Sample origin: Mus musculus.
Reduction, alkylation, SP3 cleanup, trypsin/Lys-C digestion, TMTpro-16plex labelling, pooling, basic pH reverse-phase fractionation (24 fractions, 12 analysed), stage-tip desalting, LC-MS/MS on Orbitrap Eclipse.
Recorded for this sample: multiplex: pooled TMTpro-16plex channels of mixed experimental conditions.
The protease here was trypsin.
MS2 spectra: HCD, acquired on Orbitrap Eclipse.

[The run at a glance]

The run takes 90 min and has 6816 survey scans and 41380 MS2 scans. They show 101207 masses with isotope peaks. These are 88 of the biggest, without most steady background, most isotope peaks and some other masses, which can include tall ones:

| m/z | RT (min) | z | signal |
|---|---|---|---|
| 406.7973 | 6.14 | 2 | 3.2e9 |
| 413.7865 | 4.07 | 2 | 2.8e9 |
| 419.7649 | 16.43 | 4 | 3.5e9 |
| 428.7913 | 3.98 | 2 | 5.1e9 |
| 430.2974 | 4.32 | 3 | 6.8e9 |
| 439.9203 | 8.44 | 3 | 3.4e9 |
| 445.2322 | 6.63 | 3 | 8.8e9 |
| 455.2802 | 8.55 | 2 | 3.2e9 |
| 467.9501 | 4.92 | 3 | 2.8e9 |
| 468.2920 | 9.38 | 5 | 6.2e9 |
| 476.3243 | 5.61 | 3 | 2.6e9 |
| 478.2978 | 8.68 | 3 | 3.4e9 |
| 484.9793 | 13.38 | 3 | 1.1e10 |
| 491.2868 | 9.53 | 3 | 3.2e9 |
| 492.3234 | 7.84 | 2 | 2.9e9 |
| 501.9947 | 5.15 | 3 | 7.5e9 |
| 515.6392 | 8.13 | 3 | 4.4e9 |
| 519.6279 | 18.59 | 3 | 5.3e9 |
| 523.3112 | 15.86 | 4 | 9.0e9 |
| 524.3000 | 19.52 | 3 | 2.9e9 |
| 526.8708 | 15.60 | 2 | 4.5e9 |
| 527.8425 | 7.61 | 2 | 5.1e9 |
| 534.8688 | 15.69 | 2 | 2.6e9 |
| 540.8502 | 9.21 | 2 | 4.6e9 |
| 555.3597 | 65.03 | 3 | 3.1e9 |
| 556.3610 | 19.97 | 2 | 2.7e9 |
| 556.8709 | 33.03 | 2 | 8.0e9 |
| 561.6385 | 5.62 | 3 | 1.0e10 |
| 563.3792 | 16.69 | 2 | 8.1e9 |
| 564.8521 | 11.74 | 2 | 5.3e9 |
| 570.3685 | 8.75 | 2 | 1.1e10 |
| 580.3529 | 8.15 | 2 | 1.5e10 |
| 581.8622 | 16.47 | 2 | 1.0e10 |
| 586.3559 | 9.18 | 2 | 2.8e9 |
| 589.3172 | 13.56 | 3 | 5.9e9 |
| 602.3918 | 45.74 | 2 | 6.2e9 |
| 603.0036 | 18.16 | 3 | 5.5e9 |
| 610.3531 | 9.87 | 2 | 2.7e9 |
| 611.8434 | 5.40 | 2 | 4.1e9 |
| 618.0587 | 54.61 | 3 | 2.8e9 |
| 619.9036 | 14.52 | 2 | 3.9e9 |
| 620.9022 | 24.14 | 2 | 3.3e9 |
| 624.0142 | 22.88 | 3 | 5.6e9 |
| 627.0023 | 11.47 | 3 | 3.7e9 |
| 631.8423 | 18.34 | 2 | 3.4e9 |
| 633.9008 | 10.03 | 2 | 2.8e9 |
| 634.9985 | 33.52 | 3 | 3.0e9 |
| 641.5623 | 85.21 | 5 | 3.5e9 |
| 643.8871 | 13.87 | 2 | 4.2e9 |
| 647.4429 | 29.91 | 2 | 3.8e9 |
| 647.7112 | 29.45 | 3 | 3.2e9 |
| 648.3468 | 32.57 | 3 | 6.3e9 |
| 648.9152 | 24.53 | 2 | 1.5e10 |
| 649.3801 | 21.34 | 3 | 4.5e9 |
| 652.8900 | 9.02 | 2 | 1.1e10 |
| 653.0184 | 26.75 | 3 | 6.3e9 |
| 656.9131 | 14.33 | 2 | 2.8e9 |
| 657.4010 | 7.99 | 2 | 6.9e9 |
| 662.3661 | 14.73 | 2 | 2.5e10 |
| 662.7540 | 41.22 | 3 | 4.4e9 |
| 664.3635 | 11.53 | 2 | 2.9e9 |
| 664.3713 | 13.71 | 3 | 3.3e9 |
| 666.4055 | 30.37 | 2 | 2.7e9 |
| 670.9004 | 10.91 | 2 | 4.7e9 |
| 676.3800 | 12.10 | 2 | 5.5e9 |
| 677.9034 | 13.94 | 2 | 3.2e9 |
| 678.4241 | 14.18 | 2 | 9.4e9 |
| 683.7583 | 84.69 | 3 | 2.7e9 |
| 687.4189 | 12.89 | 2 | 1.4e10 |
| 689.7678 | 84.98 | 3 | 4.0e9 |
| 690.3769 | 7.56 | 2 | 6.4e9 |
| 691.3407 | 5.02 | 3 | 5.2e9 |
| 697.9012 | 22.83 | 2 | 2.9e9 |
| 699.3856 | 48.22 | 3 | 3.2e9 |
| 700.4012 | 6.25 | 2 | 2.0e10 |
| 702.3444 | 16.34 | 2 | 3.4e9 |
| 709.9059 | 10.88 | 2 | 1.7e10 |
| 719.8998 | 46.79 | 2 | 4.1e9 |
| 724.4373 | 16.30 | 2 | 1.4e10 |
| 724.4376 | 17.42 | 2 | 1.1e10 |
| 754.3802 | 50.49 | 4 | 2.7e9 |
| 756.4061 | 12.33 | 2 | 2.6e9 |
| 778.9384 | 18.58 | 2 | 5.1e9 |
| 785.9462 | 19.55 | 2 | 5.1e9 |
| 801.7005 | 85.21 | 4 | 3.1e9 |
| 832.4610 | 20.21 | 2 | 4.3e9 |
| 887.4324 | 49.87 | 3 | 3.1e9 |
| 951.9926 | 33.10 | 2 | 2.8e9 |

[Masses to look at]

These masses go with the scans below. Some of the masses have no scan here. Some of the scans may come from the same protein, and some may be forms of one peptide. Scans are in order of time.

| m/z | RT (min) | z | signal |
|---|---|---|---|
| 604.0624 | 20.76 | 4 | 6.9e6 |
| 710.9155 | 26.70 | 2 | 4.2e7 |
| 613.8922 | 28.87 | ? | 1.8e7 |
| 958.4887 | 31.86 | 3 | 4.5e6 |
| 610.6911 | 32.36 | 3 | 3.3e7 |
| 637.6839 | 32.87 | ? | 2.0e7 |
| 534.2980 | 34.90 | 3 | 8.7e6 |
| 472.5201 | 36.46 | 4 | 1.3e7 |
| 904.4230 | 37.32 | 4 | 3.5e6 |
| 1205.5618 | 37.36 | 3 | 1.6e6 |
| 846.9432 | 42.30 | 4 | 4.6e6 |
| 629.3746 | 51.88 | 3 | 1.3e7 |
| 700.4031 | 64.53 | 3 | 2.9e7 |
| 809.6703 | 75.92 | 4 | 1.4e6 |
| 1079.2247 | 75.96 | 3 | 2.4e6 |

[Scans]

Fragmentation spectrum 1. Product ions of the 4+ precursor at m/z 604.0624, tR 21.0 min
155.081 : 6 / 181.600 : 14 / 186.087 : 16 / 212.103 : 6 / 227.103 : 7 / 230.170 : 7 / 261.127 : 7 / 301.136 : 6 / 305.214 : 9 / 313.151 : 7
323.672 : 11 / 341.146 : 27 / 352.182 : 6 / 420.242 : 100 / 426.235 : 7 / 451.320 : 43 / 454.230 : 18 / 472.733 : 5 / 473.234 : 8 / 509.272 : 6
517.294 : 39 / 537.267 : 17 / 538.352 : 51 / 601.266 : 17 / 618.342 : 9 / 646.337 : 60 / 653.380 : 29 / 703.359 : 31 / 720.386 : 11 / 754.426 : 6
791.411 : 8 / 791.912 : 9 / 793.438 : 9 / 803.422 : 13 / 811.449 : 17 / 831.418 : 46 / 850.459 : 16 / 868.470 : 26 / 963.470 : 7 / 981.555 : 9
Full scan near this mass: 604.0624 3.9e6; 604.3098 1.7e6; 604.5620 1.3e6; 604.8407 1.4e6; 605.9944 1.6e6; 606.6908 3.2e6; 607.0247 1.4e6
Suggested sequence: (+304.21)-DPEGQP(+15.99)GGELMLGGTDSK(+304.21) isolated at M+1 - 0.75 / (+304.21)-DPEGQPGGELM(+15.99)LGGTDSK(+304.21) isolated at M+1 - 0.20
These differ only in where the modification sits.
Source protein: Cathepsin D (Ctsd, P18242)
Ion assignments, assuming the first: 186.087 is internal-GQ, 227.103 is internal-PE, 305.214 is tag ion, 420.242 is b1, 451.320 is y1, 517.294 is b2, 538.352 is y2, 601.266 is internal-P(+15.99)GGELM, 618.342 is a3, 646.337 is b3, 653.380 is y3, 703.359 is b4, 754.426 is y4, 791.411 is y13^2, 791.912 is y13^2 isotope, 793.438 is y5-H2O, 803.422 is a5, 811.449 is y5, 831.418 is b5, 850.459 is y6-H2O, 868.470 is y6, 981.555 is y7

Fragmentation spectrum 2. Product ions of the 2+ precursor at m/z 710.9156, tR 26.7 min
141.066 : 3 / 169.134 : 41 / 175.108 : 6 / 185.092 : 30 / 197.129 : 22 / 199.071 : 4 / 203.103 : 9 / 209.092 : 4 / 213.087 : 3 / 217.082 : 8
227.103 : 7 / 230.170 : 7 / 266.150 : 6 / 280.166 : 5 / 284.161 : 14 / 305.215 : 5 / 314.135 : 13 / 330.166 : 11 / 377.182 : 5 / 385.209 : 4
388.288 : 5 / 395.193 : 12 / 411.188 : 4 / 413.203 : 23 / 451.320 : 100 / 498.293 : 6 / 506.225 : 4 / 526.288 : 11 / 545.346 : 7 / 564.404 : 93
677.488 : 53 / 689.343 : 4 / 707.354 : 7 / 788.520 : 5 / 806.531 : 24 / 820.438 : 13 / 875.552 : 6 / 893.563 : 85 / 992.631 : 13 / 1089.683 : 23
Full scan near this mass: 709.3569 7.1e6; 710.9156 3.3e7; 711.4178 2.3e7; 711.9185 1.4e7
Suggested sequence: TTEPVSELLK(+304.21) - 0.99
Source protein: Cathepsin D (Ctsd, P18242)
Ion assignments: 169.134 is internal-PV-CO, 175.108 is a2, 185.092 is b2-H2O, 197.129 is internal-PV, 199.071 is internal-SE-H2O, 203.103 is b2, 209.092 is internal-EP-H2O, 217.082 is internal-SE, 227.103 is internal-EP, 266.150 is internal-PVS-H2O, 284.161 is internal-PVS, 305.215 is tag ion, 314.135 is b3-H2O, 330.166 is internal-SEL, 411.188 is b4-H2O, 413.203 is internal-EPVS, 451.320 is y1, 526.288 is internal-PVSEL, 545.346 is y7^2, 564.404 is y2, 677.488 is y3, 788.520 is y4-H2O, 806.531 is y4, 875.552 is y5-H2O, 893.563 is y5, 992.631 is y6, 1089.683 is y7

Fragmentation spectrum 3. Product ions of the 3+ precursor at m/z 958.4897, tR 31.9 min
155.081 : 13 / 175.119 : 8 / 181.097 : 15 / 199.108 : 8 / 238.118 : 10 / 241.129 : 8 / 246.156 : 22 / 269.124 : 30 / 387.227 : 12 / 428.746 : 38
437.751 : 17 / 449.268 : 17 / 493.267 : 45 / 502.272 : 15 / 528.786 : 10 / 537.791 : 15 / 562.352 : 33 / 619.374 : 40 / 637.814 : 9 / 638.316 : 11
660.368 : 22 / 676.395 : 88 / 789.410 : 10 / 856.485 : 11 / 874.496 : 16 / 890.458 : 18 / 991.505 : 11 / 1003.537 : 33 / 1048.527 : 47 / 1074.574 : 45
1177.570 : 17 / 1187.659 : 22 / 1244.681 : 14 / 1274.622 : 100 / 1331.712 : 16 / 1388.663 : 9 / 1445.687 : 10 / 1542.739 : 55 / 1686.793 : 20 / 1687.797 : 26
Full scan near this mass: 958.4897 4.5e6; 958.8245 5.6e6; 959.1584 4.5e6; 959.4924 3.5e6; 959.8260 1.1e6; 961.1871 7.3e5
Suggested sequence: (+304.21)-GSLGGPTEALGSPGNPEGTTEATLEAR - 0.99
Source protein: Paxillin (Pxn, A0A1D5RMM8)
Ion assignments: 155.081 is internal-GP, 175.119 is y1, 181.097 is internal-PT-H2O, 199.108 is internal-PT, 246.156 is y2, 269.124 is internal-PGN, 449.268 is b2, 562.352 is b3, 619.374 is b4, 637.814 is y12^2, 638.316 is y12^2 isotope, 660.368 is y6, 676.395 is b5, 789.410 is y7, 856.485 is b7-H2O, 874.496 is b7, 890.458 is y8, 991.505 is y9, 1003.537 is b8, 1048.527 is y10, 1074.574 is b9, 1177.570 is y11, 1187.659 is b10, 1244.681 is b11, 1274.622 is y12, 1331.712 is b12, 1388.663 is y13, 1445.687 is y14, 1542.739 is y15, 1686.793 is y17, 1687.797 is y17 isotope

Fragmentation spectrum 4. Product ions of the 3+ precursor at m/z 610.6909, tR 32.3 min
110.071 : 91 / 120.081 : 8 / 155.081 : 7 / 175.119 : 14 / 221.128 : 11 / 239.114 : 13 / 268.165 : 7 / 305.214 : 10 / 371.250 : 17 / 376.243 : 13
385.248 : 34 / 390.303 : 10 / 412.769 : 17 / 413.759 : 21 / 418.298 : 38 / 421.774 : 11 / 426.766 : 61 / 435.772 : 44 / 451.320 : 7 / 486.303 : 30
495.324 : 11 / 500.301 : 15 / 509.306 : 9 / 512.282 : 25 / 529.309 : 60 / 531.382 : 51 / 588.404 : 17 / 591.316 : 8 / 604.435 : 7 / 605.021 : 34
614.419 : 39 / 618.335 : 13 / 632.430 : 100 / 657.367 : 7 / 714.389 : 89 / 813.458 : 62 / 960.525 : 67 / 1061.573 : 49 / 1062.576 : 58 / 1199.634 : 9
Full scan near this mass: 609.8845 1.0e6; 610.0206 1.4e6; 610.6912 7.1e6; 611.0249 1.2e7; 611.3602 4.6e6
Suggested sequence: (+304.21)-LLTHTFVGQPGLSR - 0.99
Source protein: Mitogen-activated protein kinase kinase kinase kinase 5 (Map4k5, Q8BPM2)
Ion assignments: 110.071 is immonium H, 120.081 is immonium F, 155.081 is internal-PG, 175.119 is y1, 239.114 is internal-TH, 268.165 is internal-PGL, 305.214 is tag ion, 376.243 is b4-H2O^2, 385.248 is b4^2, 390.303 is a1, 418.298 is b1, 426.766 is b5-H2O^2, 435.772 is b5^2, 500.301 is b6-H2O^2, 509.306 is b6^2, 512.282 is y5-NH3, 529.309 is y5, 531.382 is b2, 604.435 is a3, 614.419 is b3-H2O, 632.430 is b3, 657.367 is y6, 714.389 is y7, 813.458 is y8, 960.525 is y9, 1061.573 is y10, 1062.576 is y10 isotope

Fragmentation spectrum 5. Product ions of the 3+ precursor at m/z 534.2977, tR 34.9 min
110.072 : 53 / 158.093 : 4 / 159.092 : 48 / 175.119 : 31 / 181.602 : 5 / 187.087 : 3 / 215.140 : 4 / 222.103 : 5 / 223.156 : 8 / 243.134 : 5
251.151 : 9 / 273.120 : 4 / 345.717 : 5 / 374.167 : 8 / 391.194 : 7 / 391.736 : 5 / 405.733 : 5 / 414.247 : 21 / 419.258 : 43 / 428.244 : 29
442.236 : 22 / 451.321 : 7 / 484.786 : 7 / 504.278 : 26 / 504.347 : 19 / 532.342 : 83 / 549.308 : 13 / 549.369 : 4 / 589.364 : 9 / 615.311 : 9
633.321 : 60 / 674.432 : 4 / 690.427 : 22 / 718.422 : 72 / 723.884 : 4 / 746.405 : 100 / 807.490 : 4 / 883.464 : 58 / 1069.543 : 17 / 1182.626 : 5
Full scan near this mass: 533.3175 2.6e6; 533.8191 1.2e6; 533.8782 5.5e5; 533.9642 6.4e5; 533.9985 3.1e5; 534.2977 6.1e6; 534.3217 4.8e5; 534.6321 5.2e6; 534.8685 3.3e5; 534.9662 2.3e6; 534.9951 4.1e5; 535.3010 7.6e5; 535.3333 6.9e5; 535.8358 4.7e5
Suggested sequence: (+304.21)-NLWHLEITDR - 0.99
Source protein: Serine/threonine-protein phosphatase 2A 55 kDa regulatory subunit B alpha isoform (Ppp2r2a, Q6P1F6) (or a close relative)
Ion assignments: 110.072 is immonium H, 158.093 is y1-NH3, 159.092 is immonium W, 175.119 is y1, 215.140 is internal-IT, 223.156 is internal-HL-CO, 243.134 is internal-LE, 251.151 is internal-HL, 273.120 is y2-NH3, 374.167 is y3-NH3, 391.194 is y3, 419.258 is b1, 428.244 is b4^2, 442.236 is y7^2, 484.786 is b5^2, 504.278 is y4, 504.347 is a2, 532.342 is b2, 549.308 is b6^2, 615.311 is y5-H2O, 633.321 is y5, 690.427 is a3, 718.422 is b3, 746.405 is y6, 883.464 is y7, 1069.543 is y8, 1182.626 is y9

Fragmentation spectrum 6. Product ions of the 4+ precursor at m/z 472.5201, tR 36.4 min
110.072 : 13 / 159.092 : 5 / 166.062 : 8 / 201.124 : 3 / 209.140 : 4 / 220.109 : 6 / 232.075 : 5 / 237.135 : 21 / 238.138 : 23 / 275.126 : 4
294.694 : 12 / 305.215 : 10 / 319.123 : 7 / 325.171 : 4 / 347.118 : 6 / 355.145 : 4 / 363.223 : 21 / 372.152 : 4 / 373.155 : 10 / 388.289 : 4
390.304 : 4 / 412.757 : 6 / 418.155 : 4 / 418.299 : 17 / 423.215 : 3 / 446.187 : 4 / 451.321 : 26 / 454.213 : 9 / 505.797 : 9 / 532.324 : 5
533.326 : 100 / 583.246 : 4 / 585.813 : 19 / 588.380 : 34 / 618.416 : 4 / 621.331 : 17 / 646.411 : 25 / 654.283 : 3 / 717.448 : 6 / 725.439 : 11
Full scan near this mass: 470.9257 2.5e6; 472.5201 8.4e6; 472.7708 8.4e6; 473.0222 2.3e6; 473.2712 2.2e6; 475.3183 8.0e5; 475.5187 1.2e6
Suggested sequence: (+304.21)-LDIAC(+57.02)WVHHK(+304.21) - 0.99
Source protein: Cathepsin D (Ctsd, P18242)
Ion assignments: 110.072 is immonium H, 159.092 is immonium W, 209.140 is internal-VH-CO, 232.075 is internal-AC(+57.02), 237.135 is internal-VH, 275.126 is internal-HH, 294.694 is y2^2, 305.215 is tag ion, 319.123 is internal-C(+57.02)W-CO, 347.118 is internal-C(+57.02)W, 363.223 is y3^2, 390.304 is a1, 412.757 is y4^2, 418.155 is internal-AC(+57.02)W, 418.299 is b1, 423.215 is internal-WVH, 446.187 is internal-C(+57.02)WV, 451.321 is y1, 505.797 is y5^2, 533.326 is b2, 583.246 is internal-C(+57.02)WVH, 585.813 is y6^2, 588.380 is y2, 618.416 is a3, 621.331 is y7^2, 646.411 is b3, 717.448 is b4, 725.439 is y3

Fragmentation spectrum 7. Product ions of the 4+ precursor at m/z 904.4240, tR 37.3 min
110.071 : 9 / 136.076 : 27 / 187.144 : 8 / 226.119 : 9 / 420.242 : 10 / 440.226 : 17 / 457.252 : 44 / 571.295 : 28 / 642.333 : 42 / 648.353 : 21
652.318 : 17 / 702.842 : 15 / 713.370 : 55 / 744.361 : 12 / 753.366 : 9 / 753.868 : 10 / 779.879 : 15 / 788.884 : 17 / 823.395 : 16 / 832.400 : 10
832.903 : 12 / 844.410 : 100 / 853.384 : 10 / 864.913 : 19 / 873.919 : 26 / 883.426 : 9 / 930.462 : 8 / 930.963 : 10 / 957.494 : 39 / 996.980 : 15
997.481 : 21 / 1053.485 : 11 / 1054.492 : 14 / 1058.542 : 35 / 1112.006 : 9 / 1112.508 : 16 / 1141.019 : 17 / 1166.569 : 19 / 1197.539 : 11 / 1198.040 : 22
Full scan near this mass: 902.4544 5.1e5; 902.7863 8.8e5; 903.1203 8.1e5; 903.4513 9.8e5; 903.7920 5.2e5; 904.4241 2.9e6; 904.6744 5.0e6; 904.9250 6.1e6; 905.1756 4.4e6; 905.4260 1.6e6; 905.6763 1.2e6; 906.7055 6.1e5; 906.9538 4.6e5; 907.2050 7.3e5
Suggested sequence: (+304.21)-DLDGTC(+57.02)SLHTTASTLDDDGNYTIMAANPQGR - 0.99
Source protein: Palladin (Palld, Q9ET54)
Ion assignments: 110.071 is immonium H, 136.076 is immonium Y, 226.119 is internal-PQ, 420.242 is b1, 440.226 is y4-NH3, 457.252 is y4, 571.295 is y5, 642.333 is y6, 648.353 is b3, 652.318 is b9^2, 702.842 is b10^2, 713.370 is y7, 744.361 is b11-H2O^2, 753.366 is b11^2, 753.868 is b11^2 isotope, 779.879 is b12-H2O^2, 788.884 is b12^2, 823.395 is b13-H2O^2, 832.400 is b13^2, 832.903 is b13^2 isotope, 844.410 is y8, 873.919 is b14-H2O^2, 930.462 is b15-H2O^2, 930.963 is b15-H2O^2 isotope, 957.494 is y9, 996.980 is b16^2, 997.481 is b16^2 isotope, 1053.485 is b7, 1054.492 is b17^2, 1058.542 is y10, 1112.006 is b18^2, 1112.508 is b18^2 isotope, 1166.569 is b8, 1197.539 is b20^2, 1198.040 is b20^2 isotope

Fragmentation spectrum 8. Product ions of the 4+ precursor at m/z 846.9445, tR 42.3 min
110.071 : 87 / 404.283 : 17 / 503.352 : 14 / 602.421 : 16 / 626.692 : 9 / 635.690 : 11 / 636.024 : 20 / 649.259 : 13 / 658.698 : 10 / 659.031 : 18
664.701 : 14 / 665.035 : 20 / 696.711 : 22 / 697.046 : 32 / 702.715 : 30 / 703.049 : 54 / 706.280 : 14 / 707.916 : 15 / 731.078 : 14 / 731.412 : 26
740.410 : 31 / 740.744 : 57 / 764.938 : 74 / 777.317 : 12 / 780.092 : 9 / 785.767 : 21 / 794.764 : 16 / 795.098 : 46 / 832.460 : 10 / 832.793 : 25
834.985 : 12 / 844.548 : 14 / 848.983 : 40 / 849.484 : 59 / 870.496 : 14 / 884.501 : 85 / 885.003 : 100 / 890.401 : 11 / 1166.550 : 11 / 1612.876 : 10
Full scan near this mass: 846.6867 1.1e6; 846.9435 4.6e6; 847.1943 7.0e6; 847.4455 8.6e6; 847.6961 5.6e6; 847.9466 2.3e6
Suggested sequence: (+304.21)-VVVLESRPTENPAAHSNLYILAGHENSY - 0.99
Source protein: Mitogen-activated protein kinase kinase kinase kinase 5 (Map4k5, Q8BPM2)
Ion assignments: 110.071 is immonium H, 404.283 is b1, 503.352 is b2, 602.421 is b3, 635.690 is b15^3, 636.024 is b15^3 isotope, 649.259 is y5, 664.701 is b16^3, 665.035 is b16^3 isotope, 702.715 is b17^3, 703.049 is b17^3 isotope, 706.280 is y6, 707.916 is b10^2, 740.410 is b18^3, 740.744 is b18^3 isotope, 764.938 is b11^2, 777.317 is y7, 794.764 is b19^3, 795.098 is b19^3 isotope, 832.460 is b20^3, 832.793 is b20^3 isotope, 844.548 is b5, 848.983 is b13^2, 849.484 is b13^2 isotope, 884.501 is b14^2, 885.003 is b14^2 isotope, 890.401 is y8, 1166.550 is y10

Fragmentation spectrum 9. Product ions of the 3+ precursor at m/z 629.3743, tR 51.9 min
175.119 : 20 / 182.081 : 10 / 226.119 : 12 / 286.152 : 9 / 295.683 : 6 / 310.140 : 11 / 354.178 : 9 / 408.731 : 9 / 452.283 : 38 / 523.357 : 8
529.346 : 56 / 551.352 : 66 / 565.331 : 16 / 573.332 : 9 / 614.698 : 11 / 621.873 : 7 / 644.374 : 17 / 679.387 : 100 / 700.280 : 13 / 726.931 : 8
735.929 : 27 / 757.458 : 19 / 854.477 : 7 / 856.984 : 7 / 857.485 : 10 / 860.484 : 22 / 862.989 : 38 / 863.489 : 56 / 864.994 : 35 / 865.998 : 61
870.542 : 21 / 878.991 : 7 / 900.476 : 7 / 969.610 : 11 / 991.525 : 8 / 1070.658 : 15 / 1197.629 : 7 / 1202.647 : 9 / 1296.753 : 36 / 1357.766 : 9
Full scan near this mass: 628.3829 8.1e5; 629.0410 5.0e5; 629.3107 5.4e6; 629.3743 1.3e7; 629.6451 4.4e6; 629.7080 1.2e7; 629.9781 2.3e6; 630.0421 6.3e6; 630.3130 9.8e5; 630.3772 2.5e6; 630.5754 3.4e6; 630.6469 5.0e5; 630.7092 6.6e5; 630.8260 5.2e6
Suggested sequence: (+304.21)-ERPETVLIDLIQR - 0.99
Source protein: Serine/threonine-protein kinase TAO1 (Taok1, Q5F2E8)
Ion assignments: 175.119 is y1, 286.152 is y2-NH3, 295.683 is b2^2, 408.731 is b4^2, 529.346 is y4, 565.331 is b7^2, 573.332 is b2-NH3, 621.873 is b8^2, 644.374 is y5, 679.387 is b9^2, 726.931 is y12^2, 735.929 is b10^2, 757.458 is y6, 870.542 is y7, 900.476 is b5-NH3, 969.610 is y8, 1070.658 is y9, 1296.753 is y11, 1357.766 is b9

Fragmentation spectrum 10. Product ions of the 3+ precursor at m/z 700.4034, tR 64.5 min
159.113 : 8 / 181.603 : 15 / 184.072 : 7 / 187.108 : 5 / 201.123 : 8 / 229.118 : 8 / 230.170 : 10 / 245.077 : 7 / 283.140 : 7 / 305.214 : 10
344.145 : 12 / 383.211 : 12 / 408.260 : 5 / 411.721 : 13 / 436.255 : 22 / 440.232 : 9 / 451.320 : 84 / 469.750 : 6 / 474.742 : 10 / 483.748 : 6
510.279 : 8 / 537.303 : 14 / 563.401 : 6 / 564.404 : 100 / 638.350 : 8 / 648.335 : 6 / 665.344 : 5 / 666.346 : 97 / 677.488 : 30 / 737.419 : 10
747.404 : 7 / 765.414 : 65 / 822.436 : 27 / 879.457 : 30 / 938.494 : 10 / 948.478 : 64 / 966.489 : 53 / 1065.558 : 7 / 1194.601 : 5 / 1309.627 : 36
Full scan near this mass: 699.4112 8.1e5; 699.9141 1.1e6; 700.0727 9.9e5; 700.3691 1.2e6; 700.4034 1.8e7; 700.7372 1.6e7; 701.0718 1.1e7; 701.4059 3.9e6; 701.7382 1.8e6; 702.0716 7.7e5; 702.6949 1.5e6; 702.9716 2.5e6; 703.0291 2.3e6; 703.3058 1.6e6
Suggested sequence: (+304.21)-MTEVGGSVEDLILK(+304.21) - 0.99
Source protein: Cathepsin D (Ctsd, P18242)
Ion assignments: 159.113 is internal-SV-CO, 187.108 is internal-SV, 201.123 is internal-EV-CO, 229.118 is internal-EV, 245.077 is internal-ED, 305.214 is tag ion, 344.145 is internal-VED, 408.260 is a1, 436.255 is b1, 451.320 is y1, 537.303 is b2, 564.404 is y2, 638.350 is a3, 648.335 is b3-H2O, 666.346 is b3, 677.488 is y3, 737.419 is a4, 747.404 is b4-H2O, 765.414 is b4, 822.436 is b5, 879.457 is b6, 938.494 is a7, 948.478 is b7-H2O, 966.489 is b7, 1065.558 is b8, 1194.601 is b9, 1309.627 is b10

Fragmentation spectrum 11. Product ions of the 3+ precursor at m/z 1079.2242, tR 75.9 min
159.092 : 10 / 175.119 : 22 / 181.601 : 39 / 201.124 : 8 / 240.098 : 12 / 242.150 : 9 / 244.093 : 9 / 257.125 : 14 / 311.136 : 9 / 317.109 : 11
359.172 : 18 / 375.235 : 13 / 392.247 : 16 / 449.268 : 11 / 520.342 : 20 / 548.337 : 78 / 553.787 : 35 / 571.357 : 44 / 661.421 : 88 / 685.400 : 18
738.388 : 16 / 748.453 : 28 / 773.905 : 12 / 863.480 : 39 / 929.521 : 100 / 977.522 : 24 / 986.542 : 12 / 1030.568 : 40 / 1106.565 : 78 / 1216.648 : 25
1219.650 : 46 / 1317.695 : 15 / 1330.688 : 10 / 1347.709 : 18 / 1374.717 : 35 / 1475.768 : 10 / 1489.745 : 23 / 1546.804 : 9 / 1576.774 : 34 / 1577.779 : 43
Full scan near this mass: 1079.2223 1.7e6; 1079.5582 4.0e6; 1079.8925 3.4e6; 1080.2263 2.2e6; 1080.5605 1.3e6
Suggested sequence: (+304.21)-SGVISDNELQQALSN(+0.98)GTWTPFNPVTVR - 0.99
Source protein: Programmed cell death protein 6 (Pdcd6, P12815)
Ion assignments: 159.092 is immonium W, 175.119 is y1, 201.124 is internal-IS, 242.150 is internal-LQ, 244.093 is internal-NE, 257.125 is internal-QQ, 317.109 is internal-SDN, 359.172 is internal-PFN, 375.235 is y3, 392.247 is b1, 449.268 is b2, 520.342 is a3, 548.337 is b3, 571.357 is y5, 661.421 is b4, 685.400 is y6, 748.453 is b5, 863.480 is b6, 929.521 is y8, 977.522 is b7, 1030.568 is y9, 1106.565 is b8, 1216.648 is y10, 1219.650 is b9, 1317.695 is y11, 1330.688 is b10-NH3, 1347.709 is b10, 1374.717 is y12, 1475.768 is b11, 1489.745 is y13, 1546.804 is b12, 1576.774 is y14, 1577.779 is y14 isotope

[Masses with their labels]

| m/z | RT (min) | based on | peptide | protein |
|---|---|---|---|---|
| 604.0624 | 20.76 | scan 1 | (+304.21)-DPEGQP(+15.99)GGELMLGGTDSK(+304.21) isolated at M+1 (site uncertain) | Ctsd |
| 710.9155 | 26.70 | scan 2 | TTEPVSELLK(+304.21) | Ctsd |
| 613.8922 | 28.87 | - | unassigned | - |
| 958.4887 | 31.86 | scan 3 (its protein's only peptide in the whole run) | (+304.21)-GSLGGPTEALGSPGNPEGTTEATLEAR | Pxn (rests on one peptide) |
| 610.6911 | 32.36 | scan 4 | (+304.21)-LLTHTFVGQPGLSR | Map4k5 |
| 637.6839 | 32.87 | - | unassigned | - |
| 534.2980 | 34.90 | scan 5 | (+304.21)-NLWHLEITDR | Ppp2r2a (or a close relative) |
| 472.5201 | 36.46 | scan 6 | (+304.21)-LDIAC(+57.02)WVHHK(+304.21) | Ctsd |
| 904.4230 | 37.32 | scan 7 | (+304.21)-DLDGTC(+57.02)SLHTTASTLDDDGNYTIMAANPQGR | Palld |
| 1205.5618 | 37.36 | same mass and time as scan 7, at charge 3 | (+304.21)-DLDGTC(+57.02)SLHTTASTLDDDGNYTIMAANPQGR | Palld |
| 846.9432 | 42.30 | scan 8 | (+304.21)-VVVLESRPTENPAAHSNLYILAGHENSY | Map4k5 |
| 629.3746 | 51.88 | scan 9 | (+304.21)-ERPETVLIDLIQR | Taok1 |
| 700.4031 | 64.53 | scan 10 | (+304.21)-MTEVGGSVEDLILK(+304.21) | Ctsd |
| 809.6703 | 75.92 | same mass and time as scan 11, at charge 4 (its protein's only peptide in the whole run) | (+304.21)-SGVISDNELQQALSN(+0.98)GTWTPFNPVTVR | Pdcd6 (rests on one peptide) |
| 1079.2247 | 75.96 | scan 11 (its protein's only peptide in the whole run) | (+304.21)-SGVISDNELQQALSN(+0.98)GTWTPFNPVTVR | Pdcd6 (rests on one peptide) |

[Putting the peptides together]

- Scans 1, 2, 6 and 10: 4 peptides of Cathepsin D (Ctsd, P18242). These scans cover residues 36-49, 63-72, 113-122 and 234-251 of its 410 residues.
- Scans 4 and 8: 2 peptides of Mitogen-activated protein kinase kinase kinase kinase 5 (Map4k5, Q8BPM2). These scans cover residues 271-284 and 820-847 of its 847 residues.